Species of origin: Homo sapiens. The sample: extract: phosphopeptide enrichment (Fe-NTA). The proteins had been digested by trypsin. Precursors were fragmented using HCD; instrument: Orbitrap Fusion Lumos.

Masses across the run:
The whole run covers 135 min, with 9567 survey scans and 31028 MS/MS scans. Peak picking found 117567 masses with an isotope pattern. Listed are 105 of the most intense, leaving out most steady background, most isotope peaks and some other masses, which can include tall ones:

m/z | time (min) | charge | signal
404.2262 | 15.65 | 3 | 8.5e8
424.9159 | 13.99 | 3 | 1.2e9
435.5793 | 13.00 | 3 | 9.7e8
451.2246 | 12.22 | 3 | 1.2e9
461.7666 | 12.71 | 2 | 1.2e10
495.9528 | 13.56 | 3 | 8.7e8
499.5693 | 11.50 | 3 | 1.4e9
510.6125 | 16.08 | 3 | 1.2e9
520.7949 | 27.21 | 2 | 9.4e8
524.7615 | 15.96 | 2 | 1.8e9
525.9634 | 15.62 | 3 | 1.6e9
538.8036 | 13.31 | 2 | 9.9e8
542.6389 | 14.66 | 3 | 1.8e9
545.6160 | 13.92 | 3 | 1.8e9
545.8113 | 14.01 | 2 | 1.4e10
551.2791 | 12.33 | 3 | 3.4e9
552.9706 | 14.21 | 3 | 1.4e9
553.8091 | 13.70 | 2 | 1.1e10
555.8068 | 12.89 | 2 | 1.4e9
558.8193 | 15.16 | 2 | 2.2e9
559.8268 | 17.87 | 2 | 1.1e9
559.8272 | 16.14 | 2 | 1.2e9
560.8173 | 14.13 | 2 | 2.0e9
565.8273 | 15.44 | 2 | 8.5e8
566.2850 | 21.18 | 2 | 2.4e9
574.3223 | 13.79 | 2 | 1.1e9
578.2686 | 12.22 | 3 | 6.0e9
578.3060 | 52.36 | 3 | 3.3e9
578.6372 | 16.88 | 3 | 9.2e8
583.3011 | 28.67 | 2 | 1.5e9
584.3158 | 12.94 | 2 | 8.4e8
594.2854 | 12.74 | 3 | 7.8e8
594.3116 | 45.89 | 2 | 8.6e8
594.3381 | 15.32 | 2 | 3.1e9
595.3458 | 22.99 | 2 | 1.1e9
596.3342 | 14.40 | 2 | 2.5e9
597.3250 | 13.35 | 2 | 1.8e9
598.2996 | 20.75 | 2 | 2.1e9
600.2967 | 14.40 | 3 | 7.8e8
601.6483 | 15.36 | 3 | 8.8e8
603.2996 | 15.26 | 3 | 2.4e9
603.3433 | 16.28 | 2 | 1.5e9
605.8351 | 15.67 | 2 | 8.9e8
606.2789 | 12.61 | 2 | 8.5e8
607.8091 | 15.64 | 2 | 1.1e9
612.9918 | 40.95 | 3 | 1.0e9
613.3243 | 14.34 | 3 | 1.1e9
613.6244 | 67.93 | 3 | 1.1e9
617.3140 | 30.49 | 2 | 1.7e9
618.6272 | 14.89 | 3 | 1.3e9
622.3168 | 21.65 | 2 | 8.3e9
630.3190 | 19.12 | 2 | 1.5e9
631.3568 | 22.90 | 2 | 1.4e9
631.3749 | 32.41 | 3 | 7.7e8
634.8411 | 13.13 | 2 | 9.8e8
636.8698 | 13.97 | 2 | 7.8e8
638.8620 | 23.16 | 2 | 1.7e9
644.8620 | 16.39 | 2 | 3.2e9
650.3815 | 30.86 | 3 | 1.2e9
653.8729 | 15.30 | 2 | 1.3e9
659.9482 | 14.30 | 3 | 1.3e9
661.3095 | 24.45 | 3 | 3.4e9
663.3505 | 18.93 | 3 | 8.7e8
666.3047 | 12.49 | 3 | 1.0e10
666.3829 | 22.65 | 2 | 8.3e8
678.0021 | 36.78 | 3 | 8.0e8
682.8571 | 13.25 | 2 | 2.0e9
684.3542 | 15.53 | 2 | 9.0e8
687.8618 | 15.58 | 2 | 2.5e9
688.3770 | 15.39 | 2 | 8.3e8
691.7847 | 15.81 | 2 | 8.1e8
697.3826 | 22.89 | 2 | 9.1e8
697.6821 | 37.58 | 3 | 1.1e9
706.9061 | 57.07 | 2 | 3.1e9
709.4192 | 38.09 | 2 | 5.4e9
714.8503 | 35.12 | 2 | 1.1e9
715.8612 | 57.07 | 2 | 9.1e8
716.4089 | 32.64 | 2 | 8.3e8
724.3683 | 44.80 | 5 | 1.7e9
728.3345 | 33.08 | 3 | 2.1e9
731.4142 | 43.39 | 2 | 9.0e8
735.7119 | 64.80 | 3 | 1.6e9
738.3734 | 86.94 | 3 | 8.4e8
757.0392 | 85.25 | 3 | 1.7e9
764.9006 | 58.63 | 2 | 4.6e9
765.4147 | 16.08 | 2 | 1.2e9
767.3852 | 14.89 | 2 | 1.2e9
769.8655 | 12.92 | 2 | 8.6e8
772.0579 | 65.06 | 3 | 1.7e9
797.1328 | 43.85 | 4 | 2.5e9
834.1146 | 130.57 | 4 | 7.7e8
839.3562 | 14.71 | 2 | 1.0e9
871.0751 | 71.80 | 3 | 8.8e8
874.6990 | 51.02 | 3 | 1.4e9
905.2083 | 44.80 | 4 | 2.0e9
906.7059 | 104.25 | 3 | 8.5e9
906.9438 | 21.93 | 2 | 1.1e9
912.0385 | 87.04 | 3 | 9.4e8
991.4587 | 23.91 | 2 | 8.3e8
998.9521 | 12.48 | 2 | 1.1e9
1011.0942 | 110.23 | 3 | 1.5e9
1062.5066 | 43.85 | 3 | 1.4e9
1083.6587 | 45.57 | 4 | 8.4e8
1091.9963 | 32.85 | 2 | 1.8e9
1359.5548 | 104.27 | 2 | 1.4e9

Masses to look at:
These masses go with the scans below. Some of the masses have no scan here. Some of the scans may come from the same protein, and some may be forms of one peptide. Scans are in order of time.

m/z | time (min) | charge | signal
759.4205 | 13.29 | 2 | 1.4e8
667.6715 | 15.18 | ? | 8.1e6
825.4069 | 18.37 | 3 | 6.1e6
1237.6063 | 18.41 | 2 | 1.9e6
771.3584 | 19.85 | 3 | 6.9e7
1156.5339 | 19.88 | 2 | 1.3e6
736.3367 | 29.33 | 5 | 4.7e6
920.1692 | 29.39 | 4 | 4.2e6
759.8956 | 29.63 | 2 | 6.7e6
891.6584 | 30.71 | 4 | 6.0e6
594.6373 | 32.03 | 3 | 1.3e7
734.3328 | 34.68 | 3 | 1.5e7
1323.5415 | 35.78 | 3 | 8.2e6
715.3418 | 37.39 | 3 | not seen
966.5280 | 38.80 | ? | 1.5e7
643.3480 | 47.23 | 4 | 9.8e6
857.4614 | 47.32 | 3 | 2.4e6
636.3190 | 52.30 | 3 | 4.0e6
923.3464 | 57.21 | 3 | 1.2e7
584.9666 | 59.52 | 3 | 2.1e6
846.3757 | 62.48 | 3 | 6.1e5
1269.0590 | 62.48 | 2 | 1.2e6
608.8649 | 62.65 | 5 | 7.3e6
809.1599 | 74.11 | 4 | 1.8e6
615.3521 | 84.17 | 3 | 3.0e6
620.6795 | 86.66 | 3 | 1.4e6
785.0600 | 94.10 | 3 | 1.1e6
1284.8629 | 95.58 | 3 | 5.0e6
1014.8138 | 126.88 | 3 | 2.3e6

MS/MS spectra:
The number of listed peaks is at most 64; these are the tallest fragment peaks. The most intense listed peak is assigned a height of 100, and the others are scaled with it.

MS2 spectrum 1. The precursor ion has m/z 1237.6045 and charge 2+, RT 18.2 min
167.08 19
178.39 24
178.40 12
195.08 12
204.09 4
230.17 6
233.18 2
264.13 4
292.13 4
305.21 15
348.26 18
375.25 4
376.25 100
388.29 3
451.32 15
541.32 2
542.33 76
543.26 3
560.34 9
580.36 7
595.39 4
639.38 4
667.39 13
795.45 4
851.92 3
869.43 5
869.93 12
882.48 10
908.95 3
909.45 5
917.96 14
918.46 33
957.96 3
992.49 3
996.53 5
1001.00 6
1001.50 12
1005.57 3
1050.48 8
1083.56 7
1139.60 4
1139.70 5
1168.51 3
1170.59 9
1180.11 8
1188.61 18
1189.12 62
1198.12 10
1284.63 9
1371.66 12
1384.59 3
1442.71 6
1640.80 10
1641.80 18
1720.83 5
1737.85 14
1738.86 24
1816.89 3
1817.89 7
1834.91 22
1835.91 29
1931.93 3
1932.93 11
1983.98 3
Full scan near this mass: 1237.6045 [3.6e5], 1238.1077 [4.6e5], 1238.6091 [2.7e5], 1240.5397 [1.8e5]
Assignment: [TMTpro]-APS[Phospho]PPPTASNSSNSQSEK[TMTpro]
Reliability: confident, 99%
Annotation: [(451.32, "y1"), (580.36, "y2"), (667.39, "y3"), (795.45, "y4"), (882.48, "y5"), (996.53, "y6"), (1083.56, "y7"), (1170.59, "y8"), (1284.63, "y9"), (1371.66, "y10"), (1442.71, "y11"), (1640.80, "y13"), (1737.85, "y14"), (869.43, "y14^2"), (1834.91, "y15"), (917.96, "y15^2"), (376.25, "b1"), (1720.83, "y14-17"), (1816.89, "y15-18"), (1817.89, "y15-17"), (908.95, "y15-18^2"), (909.45, "y15-17^2"), (1001.00, "y17-98^2"), (542.33, "b3-98"), (639.38, "b4-98"), (1005.57, "b8-98"), (348.26, "a1"), (1188.61, "precursor-98^2"), (305.21, "intact tag"), (1001.50, "y17-98^2 13C"), (1641.80, "y13 13C"), (1738.86, "y14 13C"), (1835.91, "y15 13C")]

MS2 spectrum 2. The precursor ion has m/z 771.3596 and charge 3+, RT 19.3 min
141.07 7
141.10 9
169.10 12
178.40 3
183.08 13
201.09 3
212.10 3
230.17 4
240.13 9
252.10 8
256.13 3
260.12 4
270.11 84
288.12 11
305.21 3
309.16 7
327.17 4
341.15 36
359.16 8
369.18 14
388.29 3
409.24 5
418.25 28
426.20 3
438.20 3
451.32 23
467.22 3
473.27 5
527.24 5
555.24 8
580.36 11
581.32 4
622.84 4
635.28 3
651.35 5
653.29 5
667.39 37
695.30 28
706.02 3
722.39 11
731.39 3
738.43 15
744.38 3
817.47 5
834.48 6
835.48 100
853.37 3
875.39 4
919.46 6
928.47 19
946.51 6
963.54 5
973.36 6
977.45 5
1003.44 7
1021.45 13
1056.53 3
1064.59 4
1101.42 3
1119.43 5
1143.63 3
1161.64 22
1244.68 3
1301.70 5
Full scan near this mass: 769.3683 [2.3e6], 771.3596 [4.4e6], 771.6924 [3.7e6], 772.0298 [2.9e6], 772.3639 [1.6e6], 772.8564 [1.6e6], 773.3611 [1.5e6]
Assignment: [Acetyl]-SASAPAAEGEGT[Phospho]PTQPASEK[TMTpro]
Reliability: confident, 99%
Annotation: [(451.32, "y1"), (580.36, "y2"), (667.39, "y3"), (738.43, "y4"), (835.48, "y5"), (418.25, "y5^2"), (963.54, "y6"), (1064.59, "y7"), (1161.64, "y8"), (581.32, "y8^2"), (977.45, "y16^2"), (201.09, "b2"), (288.12, "b3"), (359.16, "b4"), (527.24, "b6"), (817.47, "y5-18"), (409.24, "y5-18^2"), (946.51, "y6-17"), (473.27, "y6-18^2"), (1143.63, "y8-18"), (1244.68, "y9-98"), (622.84, "y9-98^2"), (1301.70, "y10-98"), (651.35, "y10-98^2"), (744.38, "y12-98^2"), (928.47, "y16-98^2"), (183.08, "b2-18"), (270.11, "b3-18"), (341.15, "b4-18"), (438.20, "b5-18"), (260.12, "a3"), (141.10, "int. AP-28"), (169.10, "int. AP"), (240.13, "int. APA"), (256.13, "int. SAP"), (309.16, "int. PTQ-18"), (327.17, "int. PTQ"), (369.18, "int. PAAE"), (426.20, "int. PAAEG"), (555.24, "int. PAAEGE"), (305.21, "intact tag")]

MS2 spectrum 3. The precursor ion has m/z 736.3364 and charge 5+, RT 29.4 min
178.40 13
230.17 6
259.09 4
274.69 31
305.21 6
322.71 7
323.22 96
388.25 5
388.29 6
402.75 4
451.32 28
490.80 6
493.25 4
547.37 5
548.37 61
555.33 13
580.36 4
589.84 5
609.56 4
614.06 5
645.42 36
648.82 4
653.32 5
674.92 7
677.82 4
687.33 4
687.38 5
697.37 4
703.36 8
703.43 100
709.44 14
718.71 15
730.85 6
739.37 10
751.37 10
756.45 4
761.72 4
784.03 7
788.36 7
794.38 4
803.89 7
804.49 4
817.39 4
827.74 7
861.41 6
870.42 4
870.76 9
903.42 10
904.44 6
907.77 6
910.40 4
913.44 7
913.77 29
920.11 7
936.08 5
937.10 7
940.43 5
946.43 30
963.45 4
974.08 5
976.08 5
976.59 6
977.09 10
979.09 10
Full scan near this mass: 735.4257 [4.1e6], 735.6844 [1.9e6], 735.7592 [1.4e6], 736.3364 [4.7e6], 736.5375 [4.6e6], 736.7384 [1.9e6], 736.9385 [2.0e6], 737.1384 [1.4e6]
Assignment: [TMTpro]-NK[TMTpro]EES[Phospho]S[Phospho]DDEDK[TMTpro]ES[Phospho]EEEPPK[TMTpro]
Reliability: confident, 98%
Annotation: [(451.32, "y1"), (548.37, "y2"), (274.69, "y2^2"), (645.42, "y3"), (323.22, "y3^2"), (490.80, "b3^2"), (555.33, "b4^2"), (784.03, "b11^3"), (756.45, "y4-18"), (589.84, "b5-98^2"), (730.85, "b7-98^2"), (788.36, "b8-98^2"), (910.40, "b10-98^2"), (305.21, "intact tag")]

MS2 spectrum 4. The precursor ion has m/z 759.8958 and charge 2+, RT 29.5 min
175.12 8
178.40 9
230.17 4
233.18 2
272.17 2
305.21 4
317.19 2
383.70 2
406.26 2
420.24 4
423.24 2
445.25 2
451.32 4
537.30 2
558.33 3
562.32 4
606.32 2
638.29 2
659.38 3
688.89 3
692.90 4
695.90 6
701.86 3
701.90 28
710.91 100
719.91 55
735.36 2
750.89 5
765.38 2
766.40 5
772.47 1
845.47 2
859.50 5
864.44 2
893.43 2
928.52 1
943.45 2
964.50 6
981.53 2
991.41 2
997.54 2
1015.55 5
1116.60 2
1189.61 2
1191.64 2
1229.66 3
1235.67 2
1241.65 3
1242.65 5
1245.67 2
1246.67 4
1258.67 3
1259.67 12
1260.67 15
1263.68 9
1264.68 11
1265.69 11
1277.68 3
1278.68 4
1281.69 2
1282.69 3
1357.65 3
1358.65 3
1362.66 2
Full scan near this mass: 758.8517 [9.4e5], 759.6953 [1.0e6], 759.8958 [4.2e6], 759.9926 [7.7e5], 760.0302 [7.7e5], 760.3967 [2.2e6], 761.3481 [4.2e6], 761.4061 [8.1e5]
Assignment: [TMTpro]-TSS[Phospho]SITLQAAR
Reliability: likely, 80%
Close rivals: [TMTpro]-TS[Phospho]SSITLQAAR, unlikely, 15%
Annotation, taking the likeliest candidate: [(175.12, "y1"), (317.19, "y3"), (445.25, "y4"), (558.33, "y5"), (659.38, "y6"), (772.47, "y7"), (859.50, "y8"), (406.26, "b1"), (928.52, "y9-98"), (1015.55, "y10-98"), (562.32, "b3-98"), (943.45, "b6-18"), (710.91, "precursor-98^2"), (750.89, "precursor-18^2"), (305.21, "intact tag")]

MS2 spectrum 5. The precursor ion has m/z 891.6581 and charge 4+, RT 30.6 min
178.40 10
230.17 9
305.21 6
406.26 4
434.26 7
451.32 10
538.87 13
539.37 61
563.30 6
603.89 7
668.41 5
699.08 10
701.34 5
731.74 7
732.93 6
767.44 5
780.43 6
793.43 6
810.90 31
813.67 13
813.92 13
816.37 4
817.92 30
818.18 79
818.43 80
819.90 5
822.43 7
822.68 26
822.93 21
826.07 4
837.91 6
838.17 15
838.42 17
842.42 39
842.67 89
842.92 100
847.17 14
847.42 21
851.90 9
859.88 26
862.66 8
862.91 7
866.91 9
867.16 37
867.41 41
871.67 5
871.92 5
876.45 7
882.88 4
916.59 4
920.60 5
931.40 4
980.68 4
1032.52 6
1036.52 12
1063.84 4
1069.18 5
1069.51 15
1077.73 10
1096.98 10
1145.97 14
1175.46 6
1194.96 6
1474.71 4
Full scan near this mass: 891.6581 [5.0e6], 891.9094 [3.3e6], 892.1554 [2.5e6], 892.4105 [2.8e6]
Assignment: [TMTpro]-EES[Phospho]S[Phospho]DDEDK[TMTpro]ES[Phospho]EEEPPK[TMTpro]K[TMTpro]
Reliability: probable, 90%
Annotation: [(451.32, "y1"), (980.68, "y3"), (1077.73, "y4"), (539.37, "y4^2"), (603.89, "y5^2"), (668.41, "y6^2"), (732.93, "y7^2"), (731.74, "y10^3"), (434.26, "b1"), (563.30, "b2"), (767.44, "y8-98^2"), (1194.96, "b14-98^2"), (406.26, "a1"), (867.16, "precursor-98^4"), (305.21, "intact tag"), (867.41, "precursor-98^4 13C")]

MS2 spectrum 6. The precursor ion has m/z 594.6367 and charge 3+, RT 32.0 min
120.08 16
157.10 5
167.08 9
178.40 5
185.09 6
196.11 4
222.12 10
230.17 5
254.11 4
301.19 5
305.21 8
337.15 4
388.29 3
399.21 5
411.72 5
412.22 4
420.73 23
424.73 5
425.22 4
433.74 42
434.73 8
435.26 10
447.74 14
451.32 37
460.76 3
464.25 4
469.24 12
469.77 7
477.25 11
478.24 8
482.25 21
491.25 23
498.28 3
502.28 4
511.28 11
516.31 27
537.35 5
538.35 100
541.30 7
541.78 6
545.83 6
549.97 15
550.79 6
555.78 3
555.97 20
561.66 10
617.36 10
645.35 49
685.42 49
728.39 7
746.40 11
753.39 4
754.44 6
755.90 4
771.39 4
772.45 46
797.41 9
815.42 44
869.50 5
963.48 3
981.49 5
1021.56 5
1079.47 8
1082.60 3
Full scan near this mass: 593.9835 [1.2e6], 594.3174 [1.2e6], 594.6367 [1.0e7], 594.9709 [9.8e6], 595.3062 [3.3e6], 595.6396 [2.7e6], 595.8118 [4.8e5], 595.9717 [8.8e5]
Assignment: [TMTpro]-PNETS[Phospho]PSFSK[TMTpro]
Reliability: confident, 99%
Annotation: [(451.32, "y1"), (538.35, "y2"), (685.42, "y3"), (772.45, "y4"), (869.50, "y5"), (435.26, "y5^2"), (516.31, "b2"), (645.35, "b3"), (746.40, "b4"), (754.44, "y4-18"), (469.77, "y6-98^2"), (728.39, "b4-18"), (815.42, "b5-98"), (1079.47, "b7-18"), (617.36, "a3"), (157.10, "int. PS-28"), (167.08, "int. PS-18"), (185.09, "int. PS"), (120.08, "Imm-F"), (305.21, "intact tag")]

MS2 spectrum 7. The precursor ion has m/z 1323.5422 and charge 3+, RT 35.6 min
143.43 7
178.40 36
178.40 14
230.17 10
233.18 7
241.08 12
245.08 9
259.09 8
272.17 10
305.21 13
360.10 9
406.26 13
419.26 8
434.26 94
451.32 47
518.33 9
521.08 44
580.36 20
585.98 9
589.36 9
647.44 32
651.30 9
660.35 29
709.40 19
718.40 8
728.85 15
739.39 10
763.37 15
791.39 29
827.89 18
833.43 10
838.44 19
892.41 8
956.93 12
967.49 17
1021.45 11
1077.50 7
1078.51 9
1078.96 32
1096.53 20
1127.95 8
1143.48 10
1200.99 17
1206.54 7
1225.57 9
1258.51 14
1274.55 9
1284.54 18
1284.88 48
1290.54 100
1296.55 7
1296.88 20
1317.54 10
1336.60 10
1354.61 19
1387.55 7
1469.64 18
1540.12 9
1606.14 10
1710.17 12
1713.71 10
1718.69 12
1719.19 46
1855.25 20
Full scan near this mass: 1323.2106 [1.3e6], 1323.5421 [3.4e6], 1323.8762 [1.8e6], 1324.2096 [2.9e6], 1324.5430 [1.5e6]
Assignment: [TMTpro]-EPEMPGPREES[Phospho]EEEEDEDDEEEEEEEK[TMTpro] as its M+1 isotope
Reliability: confident, 99%
Annotation: [(451.32, "y1"), (580.36, "y2"), (709.40, "y3"), (838.44, "y4"), (967.49, "y5"), (1096.53, "y6"), (1225.57, "y7"), (1354.61, "y8"), (1469.64, "y9"), (1713.71, "y11"), (434.26, "b1"), (660.35, "b3"), (791.39, "b4"), (728.85, "b10^2"), (1127.95, "b16^2"), (1078.51, "y6-18"), (1336.60, "y8-18"), (1540.12, "y23-98^2"), (1718.69, "y26-98^2"), (763.37, "b11-98^2"), (827.89, "b12-98^2"), (892.41, "b13-98^2"), (956.93, "b14-98^2"), (1021.45, "b15-98^2"), (1078.96, "b16-98^2"), (1143.48, "b17-98^2"), (1200.99, "b18-98^2"), (1258.51, "b19-98^2"), (1387.55, "b21-98^2"), (1710.17, "b26-98^2"), (406.26, "a1"), (1290.54, "precursor-98^3"), (1317.54, "precursor-17^3"), (241.08, "int. EE-18"), (245.08, "int. ED"), (259.09, "int. EE"), (360.10, "int. DED"), (305.21, "intact tag"), (1719.19, "y26-98^2 13C")]

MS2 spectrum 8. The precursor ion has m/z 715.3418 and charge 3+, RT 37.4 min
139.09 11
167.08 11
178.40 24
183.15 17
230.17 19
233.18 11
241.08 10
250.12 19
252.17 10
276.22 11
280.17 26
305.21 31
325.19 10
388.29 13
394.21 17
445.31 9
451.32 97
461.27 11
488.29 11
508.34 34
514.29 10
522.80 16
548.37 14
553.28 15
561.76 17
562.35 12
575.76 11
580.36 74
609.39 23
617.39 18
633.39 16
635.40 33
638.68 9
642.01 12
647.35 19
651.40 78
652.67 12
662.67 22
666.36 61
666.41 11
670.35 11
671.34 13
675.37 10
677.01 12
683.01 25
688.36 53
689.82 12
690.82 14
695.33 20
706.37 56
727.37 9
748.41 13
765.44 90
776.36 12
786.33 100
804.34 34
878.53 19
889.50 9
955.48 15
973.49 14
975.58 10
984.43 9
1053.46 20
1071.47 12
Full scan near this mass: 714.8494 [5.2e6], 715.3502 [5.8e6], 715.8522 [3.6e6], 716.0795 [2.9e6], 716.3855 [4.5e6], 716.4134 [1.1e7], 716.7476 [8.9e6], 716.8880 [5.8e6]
Assignment: [TMTpro]-SS[Phospho]TGSPTS[Phospho]PLNAEK[TMTpro]
Reliability: possible, 45%
Close rivals: [TMTpro]-S[Phospho]STGSPTS[Phospho]PLNAEK[TMTpro], unlikely, 20%; [TMTpro]-SST[Phospho]GSPTS[Phospho]PLNAEK[TMTpro], unlikely, 15%; [TMTpro]-SSTGS[Phospho]PTS[Phospho]PLNAEK[TMTpro], unlikely, 5%
Annotation, taking the likeliest candidate: [(451.32, "y1"), (580.36, "y2"), (651.40, "y3"), (765.44, "y4"), (878.53, "y5"), (975.58, "y6"), (488.29, "y6^2"), (804.34, "b5"), (562.35, "y2-18"), (633.39, "y3-18"), (748.41, "y4-17"), (522.80, "y7-98^2"), (461.27, "b2-98"), (706.37, "b5-98"), (786.33, "b5-18"), (984.43, "b7-18"), (1071.47, "b8-98"), (325.19, "int. PLN"), (305.21, "intact tag")]

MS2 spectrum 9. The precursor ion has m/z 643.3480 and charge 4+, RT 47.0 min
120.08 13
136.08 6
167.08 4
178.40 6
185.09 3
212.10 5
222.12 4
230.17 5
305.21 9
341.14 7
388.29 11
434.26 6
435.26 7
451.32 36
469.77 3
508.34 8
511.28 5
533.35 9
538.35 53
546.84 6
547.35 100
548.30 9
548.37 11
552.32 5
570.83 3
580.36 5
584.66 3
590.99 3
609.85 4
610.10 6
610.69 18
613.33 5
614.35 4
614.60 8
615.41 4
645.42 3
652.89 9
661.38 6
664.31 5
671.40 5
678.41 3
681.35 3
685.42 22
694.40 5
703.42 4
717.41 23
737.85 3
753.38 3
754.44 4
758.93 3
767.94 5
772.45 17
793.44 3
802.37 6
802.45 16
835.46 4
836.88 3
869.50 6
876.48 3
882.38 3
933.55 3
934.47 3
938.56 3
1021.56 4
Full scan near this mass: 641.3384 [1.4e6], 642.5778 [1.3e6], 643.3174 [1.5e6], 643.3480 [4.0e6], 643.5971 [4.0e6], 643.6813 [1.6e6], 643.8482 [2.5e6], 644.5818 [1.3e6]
Compared with scan 6, this peptide measures about 788.47 Da heavier. Recurring here: scan 6's y1, y2, y3, y4, y5 and y5^2.
Assignment: [TMTpro]-ENIK[TMTpro]PNETS[Phospho]PSFSK[TMTpro]
Reliability: probable, 95%
Annotation: [(451.32, "y1"), (538.35, "y2"), (685.42, "y3"), (772.45, "y4"), (869.50, "y5"), (435.26, "y5^2"), (434.26, "b1"), (548.30, "b2"), (661.38, "b3"), (547.35, "b4^2"), (652.89, "b6^2"), (717.41, "b7^2"), (767.94, "b8^2"), (754.44, "y4-18"), (469.77, "y6-98^2"), (758.93, "b8-18^2"), (802.45, "b9-98^2"), (934.47, "b11-18^2"), (167.08, "int. PS-18"), (185.09, "int. PS"), (212.10, "int. PN"), (341.14, "int. PNE"), (120.08, "Imm-F"), (305.21, "intact tag")]

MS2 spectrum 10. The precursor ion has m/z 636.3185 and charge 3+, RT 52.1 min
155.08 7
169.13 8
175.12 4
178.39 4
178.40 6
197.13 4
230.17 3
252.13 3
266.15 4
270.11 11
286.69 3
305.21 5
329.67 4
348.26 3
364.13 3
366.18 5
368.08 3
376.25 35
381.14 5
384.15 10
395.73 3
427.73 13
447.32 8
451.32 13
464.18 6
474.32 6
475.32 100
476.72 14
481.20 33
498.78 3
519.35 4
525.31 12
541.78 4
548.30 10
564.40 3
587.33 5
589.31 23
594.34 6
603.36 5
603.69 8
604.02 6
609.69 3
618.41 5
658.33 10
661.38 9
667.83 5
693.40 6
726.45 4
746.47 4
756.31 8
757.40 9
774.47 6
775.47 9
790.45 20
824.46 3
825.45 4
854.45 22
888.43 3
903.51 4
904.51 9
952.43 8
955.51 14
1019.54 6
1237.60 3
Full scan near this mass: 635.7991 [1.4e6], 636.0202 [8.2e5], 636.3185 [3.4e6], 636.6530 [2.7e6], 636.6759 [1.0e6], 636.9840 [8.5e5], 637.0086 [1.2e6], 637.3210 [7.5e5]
Assignment: [TMTpro]-AVPPGNDPVS[Phospho]PAM[Oxidation]VR
Reliability: confident, 99%
Annotation: [(175.12, "y1"), (589.31, "y5"), (756.31, "y6"), (952.43, "y8"), (476.72, "y8^2"), (376.25, "b1"), (475.32, "b2"), (726.45, "b5"), (955.51, "b7"), (525.31, "y5-64"), (658.33, "y6-98"), (329.67, "y6-98^2"), (757.40, "y7-98"), (854.45, "y8-98"), (888.43, "y8-64"), (427.73, "y8-98^2"), (1237.60, "y12-98"), (667.83, "y13-98^2"), (348.26, "a1"), (447.32, "a2"), (155.08, "int. PG"), (169.13, "int. VP-28"), (197.13, "int. VP"), (252.13, "int. PPG"), (364.13, "int. PVS[Phospho]"), (366.18, "int. PPGN"), (384.15, "int. PGND"), (481.20, "int. PPGND"), (305.21, "intact tag")]

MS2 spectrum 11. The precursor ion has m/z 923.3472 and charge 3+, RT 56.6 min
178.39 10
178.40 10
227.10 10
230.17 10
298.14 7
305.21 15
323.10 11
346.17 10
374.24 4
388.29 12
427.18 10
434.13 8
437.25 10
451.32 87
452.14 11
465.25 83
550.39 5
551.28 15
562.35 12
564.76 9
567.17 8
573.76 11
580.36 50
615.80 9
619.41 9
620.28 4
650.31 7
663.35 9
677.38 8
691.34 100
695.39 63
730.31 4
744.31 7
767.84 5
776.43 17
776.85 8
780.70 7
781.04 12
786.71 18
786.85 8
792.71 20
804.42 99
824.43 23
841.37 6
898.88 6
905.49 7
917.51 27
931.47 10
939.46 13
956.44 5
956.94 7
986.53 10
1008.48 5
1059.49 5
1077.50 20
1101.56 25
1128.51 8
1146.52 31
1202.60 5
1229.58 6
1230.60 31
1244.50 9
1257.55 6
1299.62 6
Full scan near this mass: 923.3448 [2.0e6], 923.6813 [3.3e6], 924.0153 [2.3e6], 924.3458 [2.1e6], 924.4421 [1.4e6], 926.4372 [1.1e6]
Assignment: [TMTpro]-C[Carbamidomethyl]PEILS[Phospho]DES[Phospho]S[Phospho]S[Phospho]DEDEK[TMTpro]
Reliability: confident, 98%
Annotation: [(451.32, "y1"), (580.36, "y2"), (695.39, "y3"), (824.43, "y4"), (939.46, "y5"), (465.25, "b1"), (691.34, "b3"), (804.42, "b4"), (917.51, "b5"), (562.35, "y2-18"), (677.38, "y3-18"), (1008.48, "y6-98"), (986.53, "b6-98"), (1101.56, "b7-98"), (1230.60, "b8-98"), (437.25, "a1"), (663.35, "a3"), (776.43, "a4"), (227.10, "int. PE"), (305.21, "intact tag")]

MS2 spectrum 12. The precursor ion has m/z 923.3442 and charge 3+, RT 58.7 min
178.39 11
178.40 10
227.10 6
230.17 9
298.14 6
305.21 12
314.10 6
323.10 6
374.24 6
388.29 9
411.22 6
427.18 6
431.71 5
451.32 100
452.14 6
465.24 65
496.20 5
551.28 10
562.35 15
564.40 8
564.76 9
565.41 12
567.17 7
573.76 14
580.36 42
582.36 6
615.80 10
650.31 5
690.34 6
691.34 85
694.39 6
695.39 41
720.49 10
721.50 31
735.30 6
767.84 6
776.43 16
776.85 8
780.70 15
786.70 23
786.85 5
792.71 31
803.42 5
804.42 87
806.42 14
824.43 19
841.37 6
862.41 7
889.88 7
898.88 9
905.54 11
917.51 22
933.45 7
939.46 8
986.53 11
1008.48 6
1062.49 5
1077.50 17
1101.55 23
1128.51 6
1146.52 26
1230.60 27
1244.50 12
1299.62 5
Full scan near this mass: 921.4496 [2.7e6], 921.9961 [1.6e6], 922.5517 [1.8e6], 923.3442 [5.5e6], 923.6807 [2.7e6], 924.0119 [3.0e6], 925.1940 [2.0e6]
Same precursor as scan 11, but 2 min later. Shared peaks include that scan's b3, b4, b5, y1, y2, y3, y4 and y5.
Assignment: [TMTpro]-C[Carbamidomethyl]PEILS[Phospho]DES[Phospho]S[Phospho]S[Phospho]DEDEK[TMTpro]
Reliability: confident, 98%
Annotation: [(451.32, "y1"), (580.36, "y2"), (695.39, "y3"), (824.43, "y4"), (939.46, "y5"), (465.24, "b1"), (691.34, "b3"), (804.42, "b4"), (917.51, "b5"), (562.35, "y2-18"), (806.42, "y4-18"), (1008.48, "y6-98"), (986.53, "b6-98"), (1101.55, "b7-98"), (1230.60, "b8-98"), (776.43, "a4"), (227.10, "int. PE"), (305.21, "intact tag")]

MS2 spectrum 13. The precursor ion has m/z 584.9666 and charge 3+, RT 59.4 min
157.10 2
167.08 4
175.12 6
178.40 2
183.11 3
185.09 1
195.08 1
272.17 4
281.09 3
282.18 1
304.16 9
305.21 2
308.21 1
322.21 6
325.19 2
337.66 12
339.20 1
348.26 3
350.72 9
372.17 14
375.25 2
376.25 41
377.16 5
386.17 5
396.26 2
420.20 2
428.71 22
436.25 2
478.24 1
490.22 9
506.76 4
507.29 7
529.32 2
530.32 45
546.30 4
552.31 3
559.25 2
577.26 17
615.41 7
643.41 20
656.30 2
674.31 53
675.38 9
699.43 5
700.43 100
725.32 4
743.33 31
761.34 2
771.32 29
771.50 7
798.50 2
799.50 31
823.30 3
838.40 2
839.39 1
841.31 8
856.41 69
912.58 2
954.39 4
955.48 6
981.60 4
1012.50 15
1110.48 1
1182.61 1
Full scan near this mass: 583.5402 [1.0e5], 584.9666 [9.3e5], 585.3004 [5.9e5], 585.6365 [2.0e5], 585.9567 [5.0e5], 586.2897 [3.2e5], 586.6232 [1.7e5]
Assignment: [TMTpro]-APGLGVLS[Phospho]PSGEER
Reliability: confident, 99%
Annotation: [(175.12, "y1"), (304.16, "y2"), (490.22, "y4"), (577.26, "y5"), (674.31, "y6"), (337.66, "y6^2"), (841.31, "y7"), (954.39, "y8"), (1110.48, "y10"), (376.25, "b1"), (530.32, "b3"), (643.41, "b4"), (700.43, "b5"), (799.50, "b6"), (912.58, "b7"), (559.25, "y5-18"), (656.30, "y6-18"), (743.33, "y7-98"), (823.30, "y7-18"), (372.17, "y7-98^2"), (856.41, "y8-98"), (428.71, "y8-98^2"), (955.48, "y9-98"), (478.24, "y9-98^2"), (1012.50, "y10-98"), (506.76, "y10-98^2"), (1182.61, "y12-98"), (981.60, "b8-98"), (348.26, "a1"), (615.41, "a4"), (771.50, "a6"), (552.31, "precursor-98^3"), (157.10, "int. GV"), (167.08, "int. PS-18"), (185.09, "int. PS"), (281.09, "int. LS[Phospho]"), (325.19, "int. PGLG"), (305.21, "intact tag")]

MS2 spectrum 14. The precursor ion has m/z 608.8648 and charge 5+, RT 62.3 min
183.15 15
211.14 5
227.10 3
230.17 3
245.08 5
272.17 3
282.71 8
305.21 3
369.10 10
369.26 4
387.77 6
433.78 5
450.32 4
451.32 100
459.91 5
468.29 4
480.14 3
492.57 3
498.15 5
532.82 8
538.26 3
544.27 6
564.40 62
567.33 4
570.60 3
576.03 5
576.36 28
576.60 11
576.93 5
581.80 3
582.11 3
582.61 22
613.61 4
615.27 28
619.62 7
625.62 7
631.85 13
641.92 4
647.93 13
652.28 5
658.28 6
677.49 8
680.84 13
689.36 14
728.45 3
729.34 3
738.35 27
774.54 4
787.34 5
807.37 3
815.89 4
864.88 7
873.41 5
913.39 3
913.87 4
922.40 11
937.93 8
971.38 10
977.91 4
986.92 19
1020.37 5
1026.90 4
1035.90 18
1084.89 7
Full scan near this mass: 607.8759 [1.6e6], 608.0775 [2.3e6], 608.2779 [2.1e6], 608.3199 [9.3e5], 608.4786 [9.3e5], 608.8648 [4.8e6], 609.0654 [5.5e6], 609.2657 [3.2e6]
Assignment: [TMTpro]-K[TMTpro]ES[Phospho]ES[Phospho]EDS[Phospho]S[Phospho]DDEPLIK[TMTpro]
Reliability: confident, 98%
Annotation: [(451.32, "y1"), (564.40, "y2"), (282.71, "y2^2"), (677.49, "y3"), (774.54, "y4"), (387.77, "y4^2"), (567.33, "y7^2"), (369.26, "b1^2"), (433.78, "b2^2"), (581.80, "b4^2"), (787.34, "b7^2"), (807.37, "y11-98^2"), (468.29, "b3-98^2"), (532.82, "b4-98^2"), (680.84, "b6-98^2"), (738.35, "b7-98^2"), (1020.37, "b11-98^2"), (1084.89, "b12-98^2"), (183.15, "int. PL-28"), (211.14, "int. PL"), (227.10, "int. EP"), (245.08, "int. ED"), (305.21, "intact tag")]

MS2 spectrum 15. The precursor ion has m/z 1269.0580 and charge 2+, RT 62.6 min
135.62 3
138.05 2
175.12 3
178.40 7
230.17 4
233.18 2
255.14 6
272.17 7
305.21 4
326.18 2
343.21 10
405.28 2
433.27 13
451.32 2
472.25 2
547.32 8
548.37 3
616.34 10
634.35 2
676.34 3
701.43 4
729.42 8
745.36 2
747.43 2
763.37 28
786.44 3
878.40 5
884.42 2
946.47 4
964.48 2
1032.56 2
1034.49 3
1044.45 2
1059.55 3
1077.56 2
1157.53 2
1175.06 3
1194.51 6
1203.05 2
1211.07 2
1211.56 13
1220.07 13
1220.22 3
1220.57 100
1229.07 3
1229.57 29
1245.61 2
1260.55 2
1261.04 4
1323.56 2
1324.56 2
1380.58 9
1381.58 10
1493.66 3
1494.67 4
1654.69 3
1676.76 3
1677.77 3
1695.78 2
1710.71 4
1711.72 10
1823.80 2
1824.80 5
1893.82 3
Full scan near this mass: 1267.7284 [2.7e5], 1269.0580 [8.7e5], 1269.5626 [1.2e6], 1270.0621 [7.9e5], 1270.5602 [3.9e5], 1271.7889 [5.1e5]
Assignment: [TMTpro]-QNS[Phospho]LGC[Carbamidomethyl]IGEC[Carbamidomethyl]GVDSGFEAPR
Reliability: confident, 99%
Annotation: [(175.12, "y1"), (272.17, "y2"), (343.21, "y3"), (472.25, "y4"), (676.34, "y6"), (763.37, "y7"), (878.40, "y8"), (1034.49, "y10"), (1194.51, "y11"), (1323.56, "y12"), (1380.58, "y13"), (1493.66, "y14"), (1710.71, "y16"), (1823.80, "y17"), (433.27, "b1"), (547.32, "b2"), (884.42, "b5"), (1044.45, "b6"), (1157.53, "b7"), (255.14, "y2-17"), (326.18, "y3-17"), (745.36, "y7-18"), (616.34, "b3-98"), (729.42, "b4-98"), (786.44, "b5-98"), (946.47, "b6-98"), (1059.55, "b7-98"), (1245.61, "b9-98"), (1676.76, "b13-98"), (405.28, "a1"), (1220.07, "precursor-98^2"), (1260.55, "precursor-17^2"), (305.21, "intact tag"), (1261.04, "precursor-17^2 13C"), (1324.56, "y12 13C"), (1381.58, "y13 13C"), (1494.67, "y14 13C"), (1677.77, "b13-98 13C")]

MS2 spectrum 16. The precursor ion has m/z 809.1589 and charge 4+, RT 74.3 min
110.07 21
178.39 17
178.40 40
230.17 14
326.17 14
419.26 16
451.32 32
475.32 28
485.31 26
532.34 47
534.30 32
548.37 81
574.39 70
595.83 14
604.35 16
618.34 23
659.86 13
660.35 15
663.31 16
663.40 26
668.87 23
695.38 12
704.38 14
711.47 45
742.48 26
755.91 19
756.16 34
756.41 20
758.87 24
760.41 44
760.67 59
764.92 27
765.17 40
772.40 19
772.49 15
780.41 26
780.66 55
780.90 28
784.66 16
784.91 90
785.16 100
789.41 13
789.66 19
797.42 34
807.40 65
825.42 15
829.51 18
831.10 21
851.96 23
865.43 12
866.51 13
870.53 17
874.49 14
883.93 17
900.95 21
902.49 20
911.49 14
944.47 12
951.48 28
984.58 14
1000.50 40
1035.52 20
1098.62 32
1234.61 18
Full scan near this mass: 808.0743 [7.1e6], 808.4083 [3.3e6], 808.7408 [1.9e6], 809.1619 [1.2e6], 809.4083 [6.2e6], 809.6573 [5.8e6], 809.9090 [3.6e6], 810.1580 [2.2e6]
Assignment: [TMTpro]-VAVPTGPT[Phospho]PLDSTPPGGAPHPLTGQEEAR
Reliability: likely, 70%
Close rivals: [TMTpro]-VAVPTGPTPLDST[Phospho]PPGGAPHPLTGQEEAR, unlikely, 10%; [TMTpro]-VAVPTGPTPLDS[Phospho]TPPGGAPHPLTGQEEAR, unlikely, 5%
Annotation, taking the likeliest candidate: [(1000.50, "y9"), (1234.61, "y11"), (758.87, "y15^2"), (807.40, "y16^2"), (475.32, "b2"), (574.39, "b3"), (772.49, "b5"), (829.51, "b6"), (784.66, "precursor-98^4"), (110.07, "Imm-H")]

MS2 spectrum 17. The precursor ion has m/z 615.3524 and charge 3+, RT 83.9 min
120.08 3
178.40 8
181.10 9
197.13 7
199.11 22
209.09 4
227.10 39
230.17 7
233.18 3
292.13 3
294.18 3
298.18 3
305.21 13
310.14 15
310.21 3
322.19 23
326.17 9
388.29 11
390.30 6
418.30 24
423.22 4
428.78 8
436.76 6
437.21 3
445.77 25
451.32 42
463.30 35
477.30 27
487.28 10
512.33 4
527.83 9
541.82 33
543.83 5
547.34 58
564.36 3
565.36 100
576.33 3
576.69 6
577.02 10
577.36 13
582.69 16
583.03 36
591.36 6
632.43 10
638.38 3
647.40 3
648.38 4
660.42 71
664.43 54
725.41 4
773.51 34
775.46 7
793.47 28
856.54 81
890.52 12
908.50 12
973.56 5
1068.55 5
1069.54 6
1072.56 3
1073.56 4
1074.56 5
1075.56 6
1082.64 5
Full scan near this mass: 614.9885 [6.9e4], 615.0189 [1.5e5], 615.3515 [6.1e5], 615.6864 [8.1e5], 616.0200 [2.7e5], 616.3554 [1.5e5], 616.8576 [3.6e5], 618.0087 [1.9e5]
Assignment: [TMTpro]-IEILT[Phospho]PEVNK[TMTpro]
Reliability: confident, 99%
Annotation: [(451.32, "y1"), (565.36, "y2"), (664.43, "y3"), (793.47, "y4"), (890.52, "y5"), (445.77, "y5^2"), (418.30, "b1"), (547.34, "b2"), (660.42, "b3"), (773.51, "b4"), (647.40, "y3-17"), (775.46, "y4-18"), (436.76, "y5-18^2"), (973.56, "y6-98"), (487.28, "y6-98^2"), (543.83, "y7-98^2"), (856.54, "b5-98"), (1082.64, "b7-98"), (390.30, "a1"), (632.43, "a3"), (582.69, "precursor-98^3"), (199.11, "int. PE-28"), (209.09, "int. PE-18"), (227.10, "int. PE"), (326.17, "int. PEV"), (305.21, "intact tag")]

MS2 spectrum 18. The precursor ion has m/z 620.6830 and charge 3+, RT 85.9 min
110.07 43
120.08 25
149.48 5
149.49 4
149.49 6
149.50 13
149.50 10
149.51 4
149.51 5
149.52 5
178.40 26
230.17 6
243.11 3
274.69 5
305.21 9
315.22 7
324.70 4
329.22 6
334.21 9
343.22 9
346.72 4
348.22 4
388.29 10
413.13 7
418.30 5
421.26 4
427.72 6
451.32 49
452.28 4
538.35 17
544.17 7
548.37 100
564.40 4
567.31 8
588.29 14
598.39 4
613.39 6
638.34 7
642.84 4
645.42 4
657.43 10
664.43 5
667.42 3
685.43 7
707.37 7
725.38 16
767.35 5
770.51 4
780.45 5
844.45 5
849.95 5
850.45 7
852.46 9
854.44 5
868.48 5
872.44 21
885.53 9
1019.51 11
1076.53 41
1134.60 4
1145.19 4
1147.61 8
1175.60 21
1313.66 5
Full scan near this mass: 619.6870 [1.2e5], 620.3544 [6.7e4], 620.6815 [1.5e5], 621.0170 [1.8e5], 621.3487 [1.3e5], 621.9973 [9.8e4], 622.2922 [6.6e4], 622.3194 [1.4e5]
Assignment: [TMTpro]-FDASFFGVHPK[TMTpro]
Reliability: confident, 99%
Annotation: [(451.32, "y1"), (548.37, "y2"), (274.69, "y2^2"), (685.43, "y3"), (343.22, "y3^2"), (421.26, "y5^2"), (452.28, "b1"), (567.31, "b2"), (638.34, "b3"), (725.38, "b4"), (872.44, "b5"), (1019.51, "b6"), (1076.53, "b7"), (1175.60, "b8"), (667.42, "y3-18"), (707.37, "b4-18"), (854.44, "b5-18"), (844.45, "a5"), (1147.61, "a8"), (110.07, "Imm-H"), (120.08, "Imm-F"), (305.21, "intact tag")]

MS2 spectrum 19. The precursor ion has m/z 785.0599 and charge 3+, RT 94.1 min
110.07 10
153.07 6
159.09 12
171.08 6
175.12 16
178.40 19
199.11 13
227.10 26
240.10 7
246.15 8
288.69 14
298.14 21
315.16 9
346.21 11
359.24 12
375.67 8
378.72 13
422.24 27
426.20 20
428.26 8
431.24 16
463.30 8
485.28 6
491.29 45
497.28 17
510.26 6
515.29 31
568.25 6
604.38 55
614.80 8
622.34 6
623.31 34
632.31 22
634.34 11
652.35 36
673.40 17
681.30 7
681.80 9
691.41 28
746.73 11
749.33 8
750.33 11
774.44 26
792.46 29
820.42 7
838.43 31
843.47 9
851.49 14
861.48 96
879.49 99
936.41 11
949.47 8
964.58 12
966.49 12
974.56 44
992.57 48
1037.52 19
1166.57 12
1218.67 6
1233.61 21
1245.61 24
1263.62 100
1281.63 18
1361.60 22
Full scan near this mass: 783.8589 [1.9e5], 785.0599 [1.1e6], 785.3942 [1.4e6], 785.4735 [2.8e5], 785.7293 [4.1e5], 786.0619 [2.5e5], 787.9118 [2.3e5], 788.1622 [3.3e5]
Assignment: [TMTpro]-WLSTSIPEAQWHSS[Phospho]LAR
Reliability: probable, 90%
Close rivals: [TMTpro]-WLSTSIPEAQWHS[Phospho]SLAR, unlikely, 5%
Annotation, taking the likeliest candidate: [(175.12, "y1"), (246.15, "y2"), (359.24, "y3"), (750.33, "y6"), (375.67, "y6^2"), (936.41, "y7"), (568.25, "y9^2"), (1361.60, "y11"), (681.30, "y11^2"), (491.29, "b1"), (604.38, "b2"), (691.41, "b3"), (792.46, "b4"), (879.49, "b5"), (992.57, "b6"), (1218.67, "b8"), (428.26, "y4-98"), (515.29, "y5-98"), (652.35, "y6-98"), (838.43, "y7-98"), (966.49, "y8-98"), (1037.52, "y9-98"), (1166.57, "y10-98"), (1263.62, "y11-98"), (632.31, "y11-98^2"), (673.40, "b3-18"), (774.44, "b4-18"), (861.48, "b5-18"), (974.56, "b6-18"), (463.30, "a1"), (851.49, "a5"), (964.58, "a6"), (199.11, "int. PE-28"), (227.10, "int. PE"), (298.14, "int. PEA"), (426.20, "int. PEAQ"), (749.33, "int. PEAQWH"), (110.07, "Imm-H"), (159.09, "Imm-W"), (681.80, "y11^2 13C")]

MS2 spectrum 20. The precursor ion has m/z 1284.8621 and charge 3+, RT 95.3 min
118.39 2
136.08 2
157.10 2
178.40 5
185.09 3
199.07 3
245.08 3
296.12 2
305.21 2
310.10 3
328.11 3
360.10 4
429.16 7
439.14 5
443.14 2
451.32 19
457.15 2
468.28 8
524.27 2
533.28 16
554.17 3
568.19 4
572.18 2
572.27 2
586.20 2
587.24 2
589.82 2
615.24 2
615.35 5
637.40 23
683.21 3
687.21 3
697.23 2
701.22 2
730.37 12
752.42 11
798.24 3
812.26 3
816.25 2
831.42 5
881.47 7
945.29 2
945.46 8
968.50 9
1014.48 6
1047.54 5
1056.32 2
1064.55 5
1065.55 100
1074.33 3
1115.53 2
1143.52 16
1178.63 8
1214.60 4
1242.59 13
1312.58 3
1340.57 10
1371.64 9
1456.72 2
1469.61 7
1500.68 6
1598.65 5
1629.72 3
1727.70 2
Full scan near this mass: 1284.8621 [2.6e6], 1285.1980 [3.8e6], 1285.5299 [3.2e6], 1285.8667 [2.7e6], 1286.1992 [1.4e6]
Assignment: [TMTpro]-YFDTNS[Phospho]EVEEES[Phospho]EEDEDYIPSEDWK[TMTpro]
Reliability: probable, 90%
Close rivals: [TMTpro]-YFDTNS[Phospho]EVEEESEEDEDY[Phospho]IPSEDWK[TMTpro], unlikely, 5%
Annotation, taking the likeliest candidate: [(451.32, "y1"), (637.40, "y2"), (752.42, "y3"), (881.47, "y4"), (968.50, "y5"), (1065.55, "y6"), (533.28, "y6^2"), (1178.63, "y7"), (589.82, "y7^2"), (1456.72, "y9"), (468.28, "b1"), (615.35, "b2"), (730.37, "b3"), (831.42, "b4"), (945.46, "b5"), (1340.57, "b8"), (1469.61, "b9"), (1598.65, "b10"), (1727.70, "b11"), (1047.54, "y6-18"), (524.27, "y6-18^2"), (1014.48, "b6-98"), (1143.52, "b7-98"), (1242.59, "b8-98"), (1371.64, "b9-98"), (1500.68, "b10-98"), (1629.72, "b11-98"), (1312.58, "a8"), (157.10, "int. PS-28"), (185.09, "int. PS"), (245.08, "int. ED"), (360.10, "int. DED"), (429.16, "int. PSED"), (615.24, "int. PSEDW"), (136.08, "Imm-Y"), (305.21, "intact tag")]

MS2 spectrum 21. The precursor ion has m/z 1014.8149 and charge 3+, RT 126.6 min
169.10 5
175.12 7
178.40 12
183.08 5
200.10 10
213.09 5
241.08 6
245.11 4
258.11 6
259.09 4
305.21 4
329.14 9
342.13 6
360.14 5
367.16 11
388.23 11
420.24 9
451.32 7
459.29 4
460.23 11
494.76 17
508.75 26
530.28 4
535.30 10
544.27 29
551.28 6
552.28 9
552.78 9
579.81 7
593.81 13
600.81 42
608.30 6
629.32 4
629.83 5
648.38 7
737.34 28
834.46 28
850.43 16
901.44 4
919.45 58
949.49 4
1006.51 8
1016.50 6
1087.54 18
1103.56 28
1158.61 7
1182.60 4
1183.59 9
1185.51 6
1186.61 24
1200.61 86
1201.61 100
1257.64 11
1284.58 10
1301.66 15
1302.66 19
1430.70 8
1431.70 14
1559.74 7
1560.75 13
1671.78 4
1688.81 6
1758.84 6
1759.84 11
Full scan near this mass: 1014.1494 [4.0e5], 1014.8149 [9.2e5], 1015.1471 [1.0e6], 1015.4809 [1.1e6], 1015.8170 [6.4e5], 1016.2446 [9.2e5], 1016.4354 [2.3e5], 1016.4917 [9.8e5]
Assignment: [TMTpro]-DMGELS[Phospho]PAVAQEETPPGDWLFGGVR
Reliability: confident, 99%
Annotation: [(175.12, "y1"), (388.23, "y4"), (535.30, "y5"), (648.38, "y6"), (834.46, "y7"), (949.49, "y8"), (1006.51, "y9"), (1103.56, "y10"), (552.28, "y10^2"), (1200.61, "y11"), (600.81, "y11^2"), (1301.66, "y12"), (1430.70, "y13"), (1559.74, "y14"), (1758.84, "y16"), (420.24, "b1"), (551.28, "b2"), (608.30, "b3"), (737.34, "b4"), (850.43, "b5"), (1185.51, "b8"), (1284.58, "b9"), (494.76, "y9-18^2"), (1182.60, "y11-18"), (1183.59, "y11-17"), (919.45, "b6-98"), (1016.50, "b7-98"), (1087.54, "b8-98"), (1186.61, "b9-98"), (1257.64, "b10-98"), (169.10, "int. PA"), (200.10, "int. AQ"), (241.08, "int. EE-18"), (258.11, "int. QE"), (259.09, "int. EE"), (329.14, "int. AQE"), (342.13, "int. EET-18"), (360.14, "int. EET"), (367.16, "int. PPGD"), (305.21, "intact tag"), (552.78, "y10^2 13C"), (1201.61, "y11 13C"), (1302.66, "y12 13C"), (1431.70, "y13 13C"), (1560.75, "y14 13C"), (1759.84, "y16 13C")]

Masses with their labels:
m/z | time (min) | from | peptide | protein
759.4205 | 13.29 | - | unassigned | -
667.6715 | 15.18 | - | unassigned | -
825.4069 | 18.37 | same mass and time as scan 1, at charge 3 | [TMTpro]-APS[Phospho]PPPTASNSSNSQSEK[TMTpro] | MIER1
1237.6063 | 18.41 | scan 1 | [TMTpro]-APS[Phospho]PPPTASNSSNSQSEK[TMTpro] | MIER1
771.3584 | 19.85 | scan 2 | [Acetyl]-SASAPAAEGEGT[Phospho]PTQPASEK[TMTpro] | DEK
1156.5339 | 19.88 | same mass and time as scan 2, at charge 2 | [Acetyl]-SASAPAAEGEGT[Phospho]PTQPASEK[TMTpro] | DEK
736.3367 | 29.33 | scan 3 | [TMTpro]-NK[TMTpro]EES[Phospho]S[Phospho]DDEDK[TMTpro]ES[Phospho]EEEPPK[TMTpro] | DEK
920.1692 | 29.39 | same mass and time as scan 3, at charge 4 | [TMTpro]-NK[TMTpro]EES[Phospho]S[Phospho]DDEDK[TMTpro]ES[Phospho]EEEPPK[TMTpro] | DEK
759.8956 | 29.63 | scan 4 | [TMTpro]-TSS[Phospho]SITLQAAR (site uncertain) | MYLK
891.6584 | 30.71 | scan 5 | [TMTpro]-EES[Phospho]S[Phospho]DDEDK[TMTpro]ES[Phospho]EEEPPK[TMTpro]K[TMTpro] | DEK
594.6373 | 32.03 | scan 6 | [TMTpro]-PNETS[Phospho]PSFSK[TMTpro] | ATXN2
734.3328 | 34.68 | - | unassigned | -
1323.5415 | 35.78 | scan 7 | [TMTpro]-EPEMPGPREES[Phospho]EEEEDEDDEEEEEEEK[TMTpro] as its M+1 isotope | DEK
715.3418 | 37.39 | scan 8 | [TMTpro]-SS[Phospho]TGSPTS[Phospho]PLNAEK[TMTpro] (site uncertain) | MYLK
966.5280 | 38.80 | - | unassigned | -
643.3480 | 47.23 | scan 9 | [TMTpro]-ENIK[TMTpro]PNETS[Phospho]PSFSK[TMTpro] | ATXN2
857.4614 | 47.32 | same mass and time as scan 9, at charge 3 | [TMTpro]-ENIK[TMTpro]PNETS[Phospho]PSFSK[TMTpro] | ATXN2
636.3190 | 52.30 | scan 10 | [TMTpro]-AVPPGNDPVS[Phospho]PAM[Oxidation]VR | USP19
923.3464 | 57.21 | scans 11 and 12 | [TMTpro]-C[Carbamidomethyl]PEILS[Phospho]DES[Phospho]S[Phospho]S[Phospho]DEDEK[TMTpro] | DEK
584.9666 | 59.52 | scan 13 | [TMTpro]-APGLGVLS[Phospho]PSGEER | MYLK
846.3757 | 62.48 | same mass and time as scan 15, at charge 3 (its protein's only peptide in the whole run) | [TMTpro]-QNS[Phospho]LGC[Carbamidomethyl]IGEC[Carbamidomethyl]GVDSGFEAPR | MEX3A (rests on one peptide)
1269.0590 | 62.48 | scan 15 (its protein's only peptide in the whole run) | [TMTpro]-QNS[Phospho]LGC[Carbamidomethyl]IGEC[Carbamidomethyl]GVDSGFEAPR | MEX3A (rests on one peptide)
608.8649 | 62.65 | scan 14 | [TMTpro]-K[TMTpro]ES[Phospho]ES[Phospho]EDS[Phospho]S[Phospho]DDEPLIK[TMTpro] | DEK
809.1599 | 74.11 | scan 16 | [TMTpro]-VAVPTGPT[Phospho]PLDSTPPGGAPHPLTGQEEAR (site uncertain) | USP19
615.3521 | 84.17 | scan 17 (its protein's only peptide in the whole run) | [TMTpro]-IEILT[Phospho]PEVNK[TMTpro] | PRPF18 (rests on one peptide)
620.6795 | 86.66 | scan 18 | [TMTpro]-FDASFFGVHPK[TMTpro] | FASN
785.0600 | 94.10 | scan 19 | [TMTpro]-WLSTSIPEAQWHSS[Phospho]LAR (site uncertain) | FASN
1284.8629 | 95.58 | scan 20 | [TMTpro]-YFDTNS[Phospho]EVEEES[Phospho]EEDEDYIPSEDWK[TMTpro] (site uncertain) | MIER1
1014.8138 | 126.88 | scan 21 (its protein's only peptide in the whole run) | [TMTpro]-DMGELS[Phospho]PAVAQEETPPGDWLFGGVR | ZNF746 (rests on one peptide)

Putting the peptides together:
- Scans 1 and 20: 2 peptides of Mesoderm induction early response protein 1 (MIER1, Q8N108). These scans cover residues 155-179 and 375-392 of its 512 residues.
- Scans 2, 3, 5, 7, 11, 12 and 14: 6 peptides of Protein DEK (DEK, P35659). These scans cover residues 2-48, 222-237, 239-258 and 299-314 of its 375 residues.
- Scans 4, 8 and 13: 3 peptides of Myosin light chain kinase, smooth muscle (MYLK, Q15746). These scans cover residues 341-351, 358-371 and 1772-1785 of its 1914 residues.
- Scans 6 and 9: 2 peptides of Ataxin-2 (ATXN2, Q99700). These scans cover residues 764-777 of its 1313 residues.
- Scans 10 and 16: 2 peptides of Ubiquitin carboxyl-terminal hydrolase 19 (USP19, O94966). These scans cover residues 235-249 and 395-423 of its 1318 residues.
- Scans 18 and 19: 2 peptides of Fatty acid synthase (FASN, P49327). These scans cover residues 60-70 and 712-728 of its 2511 residues.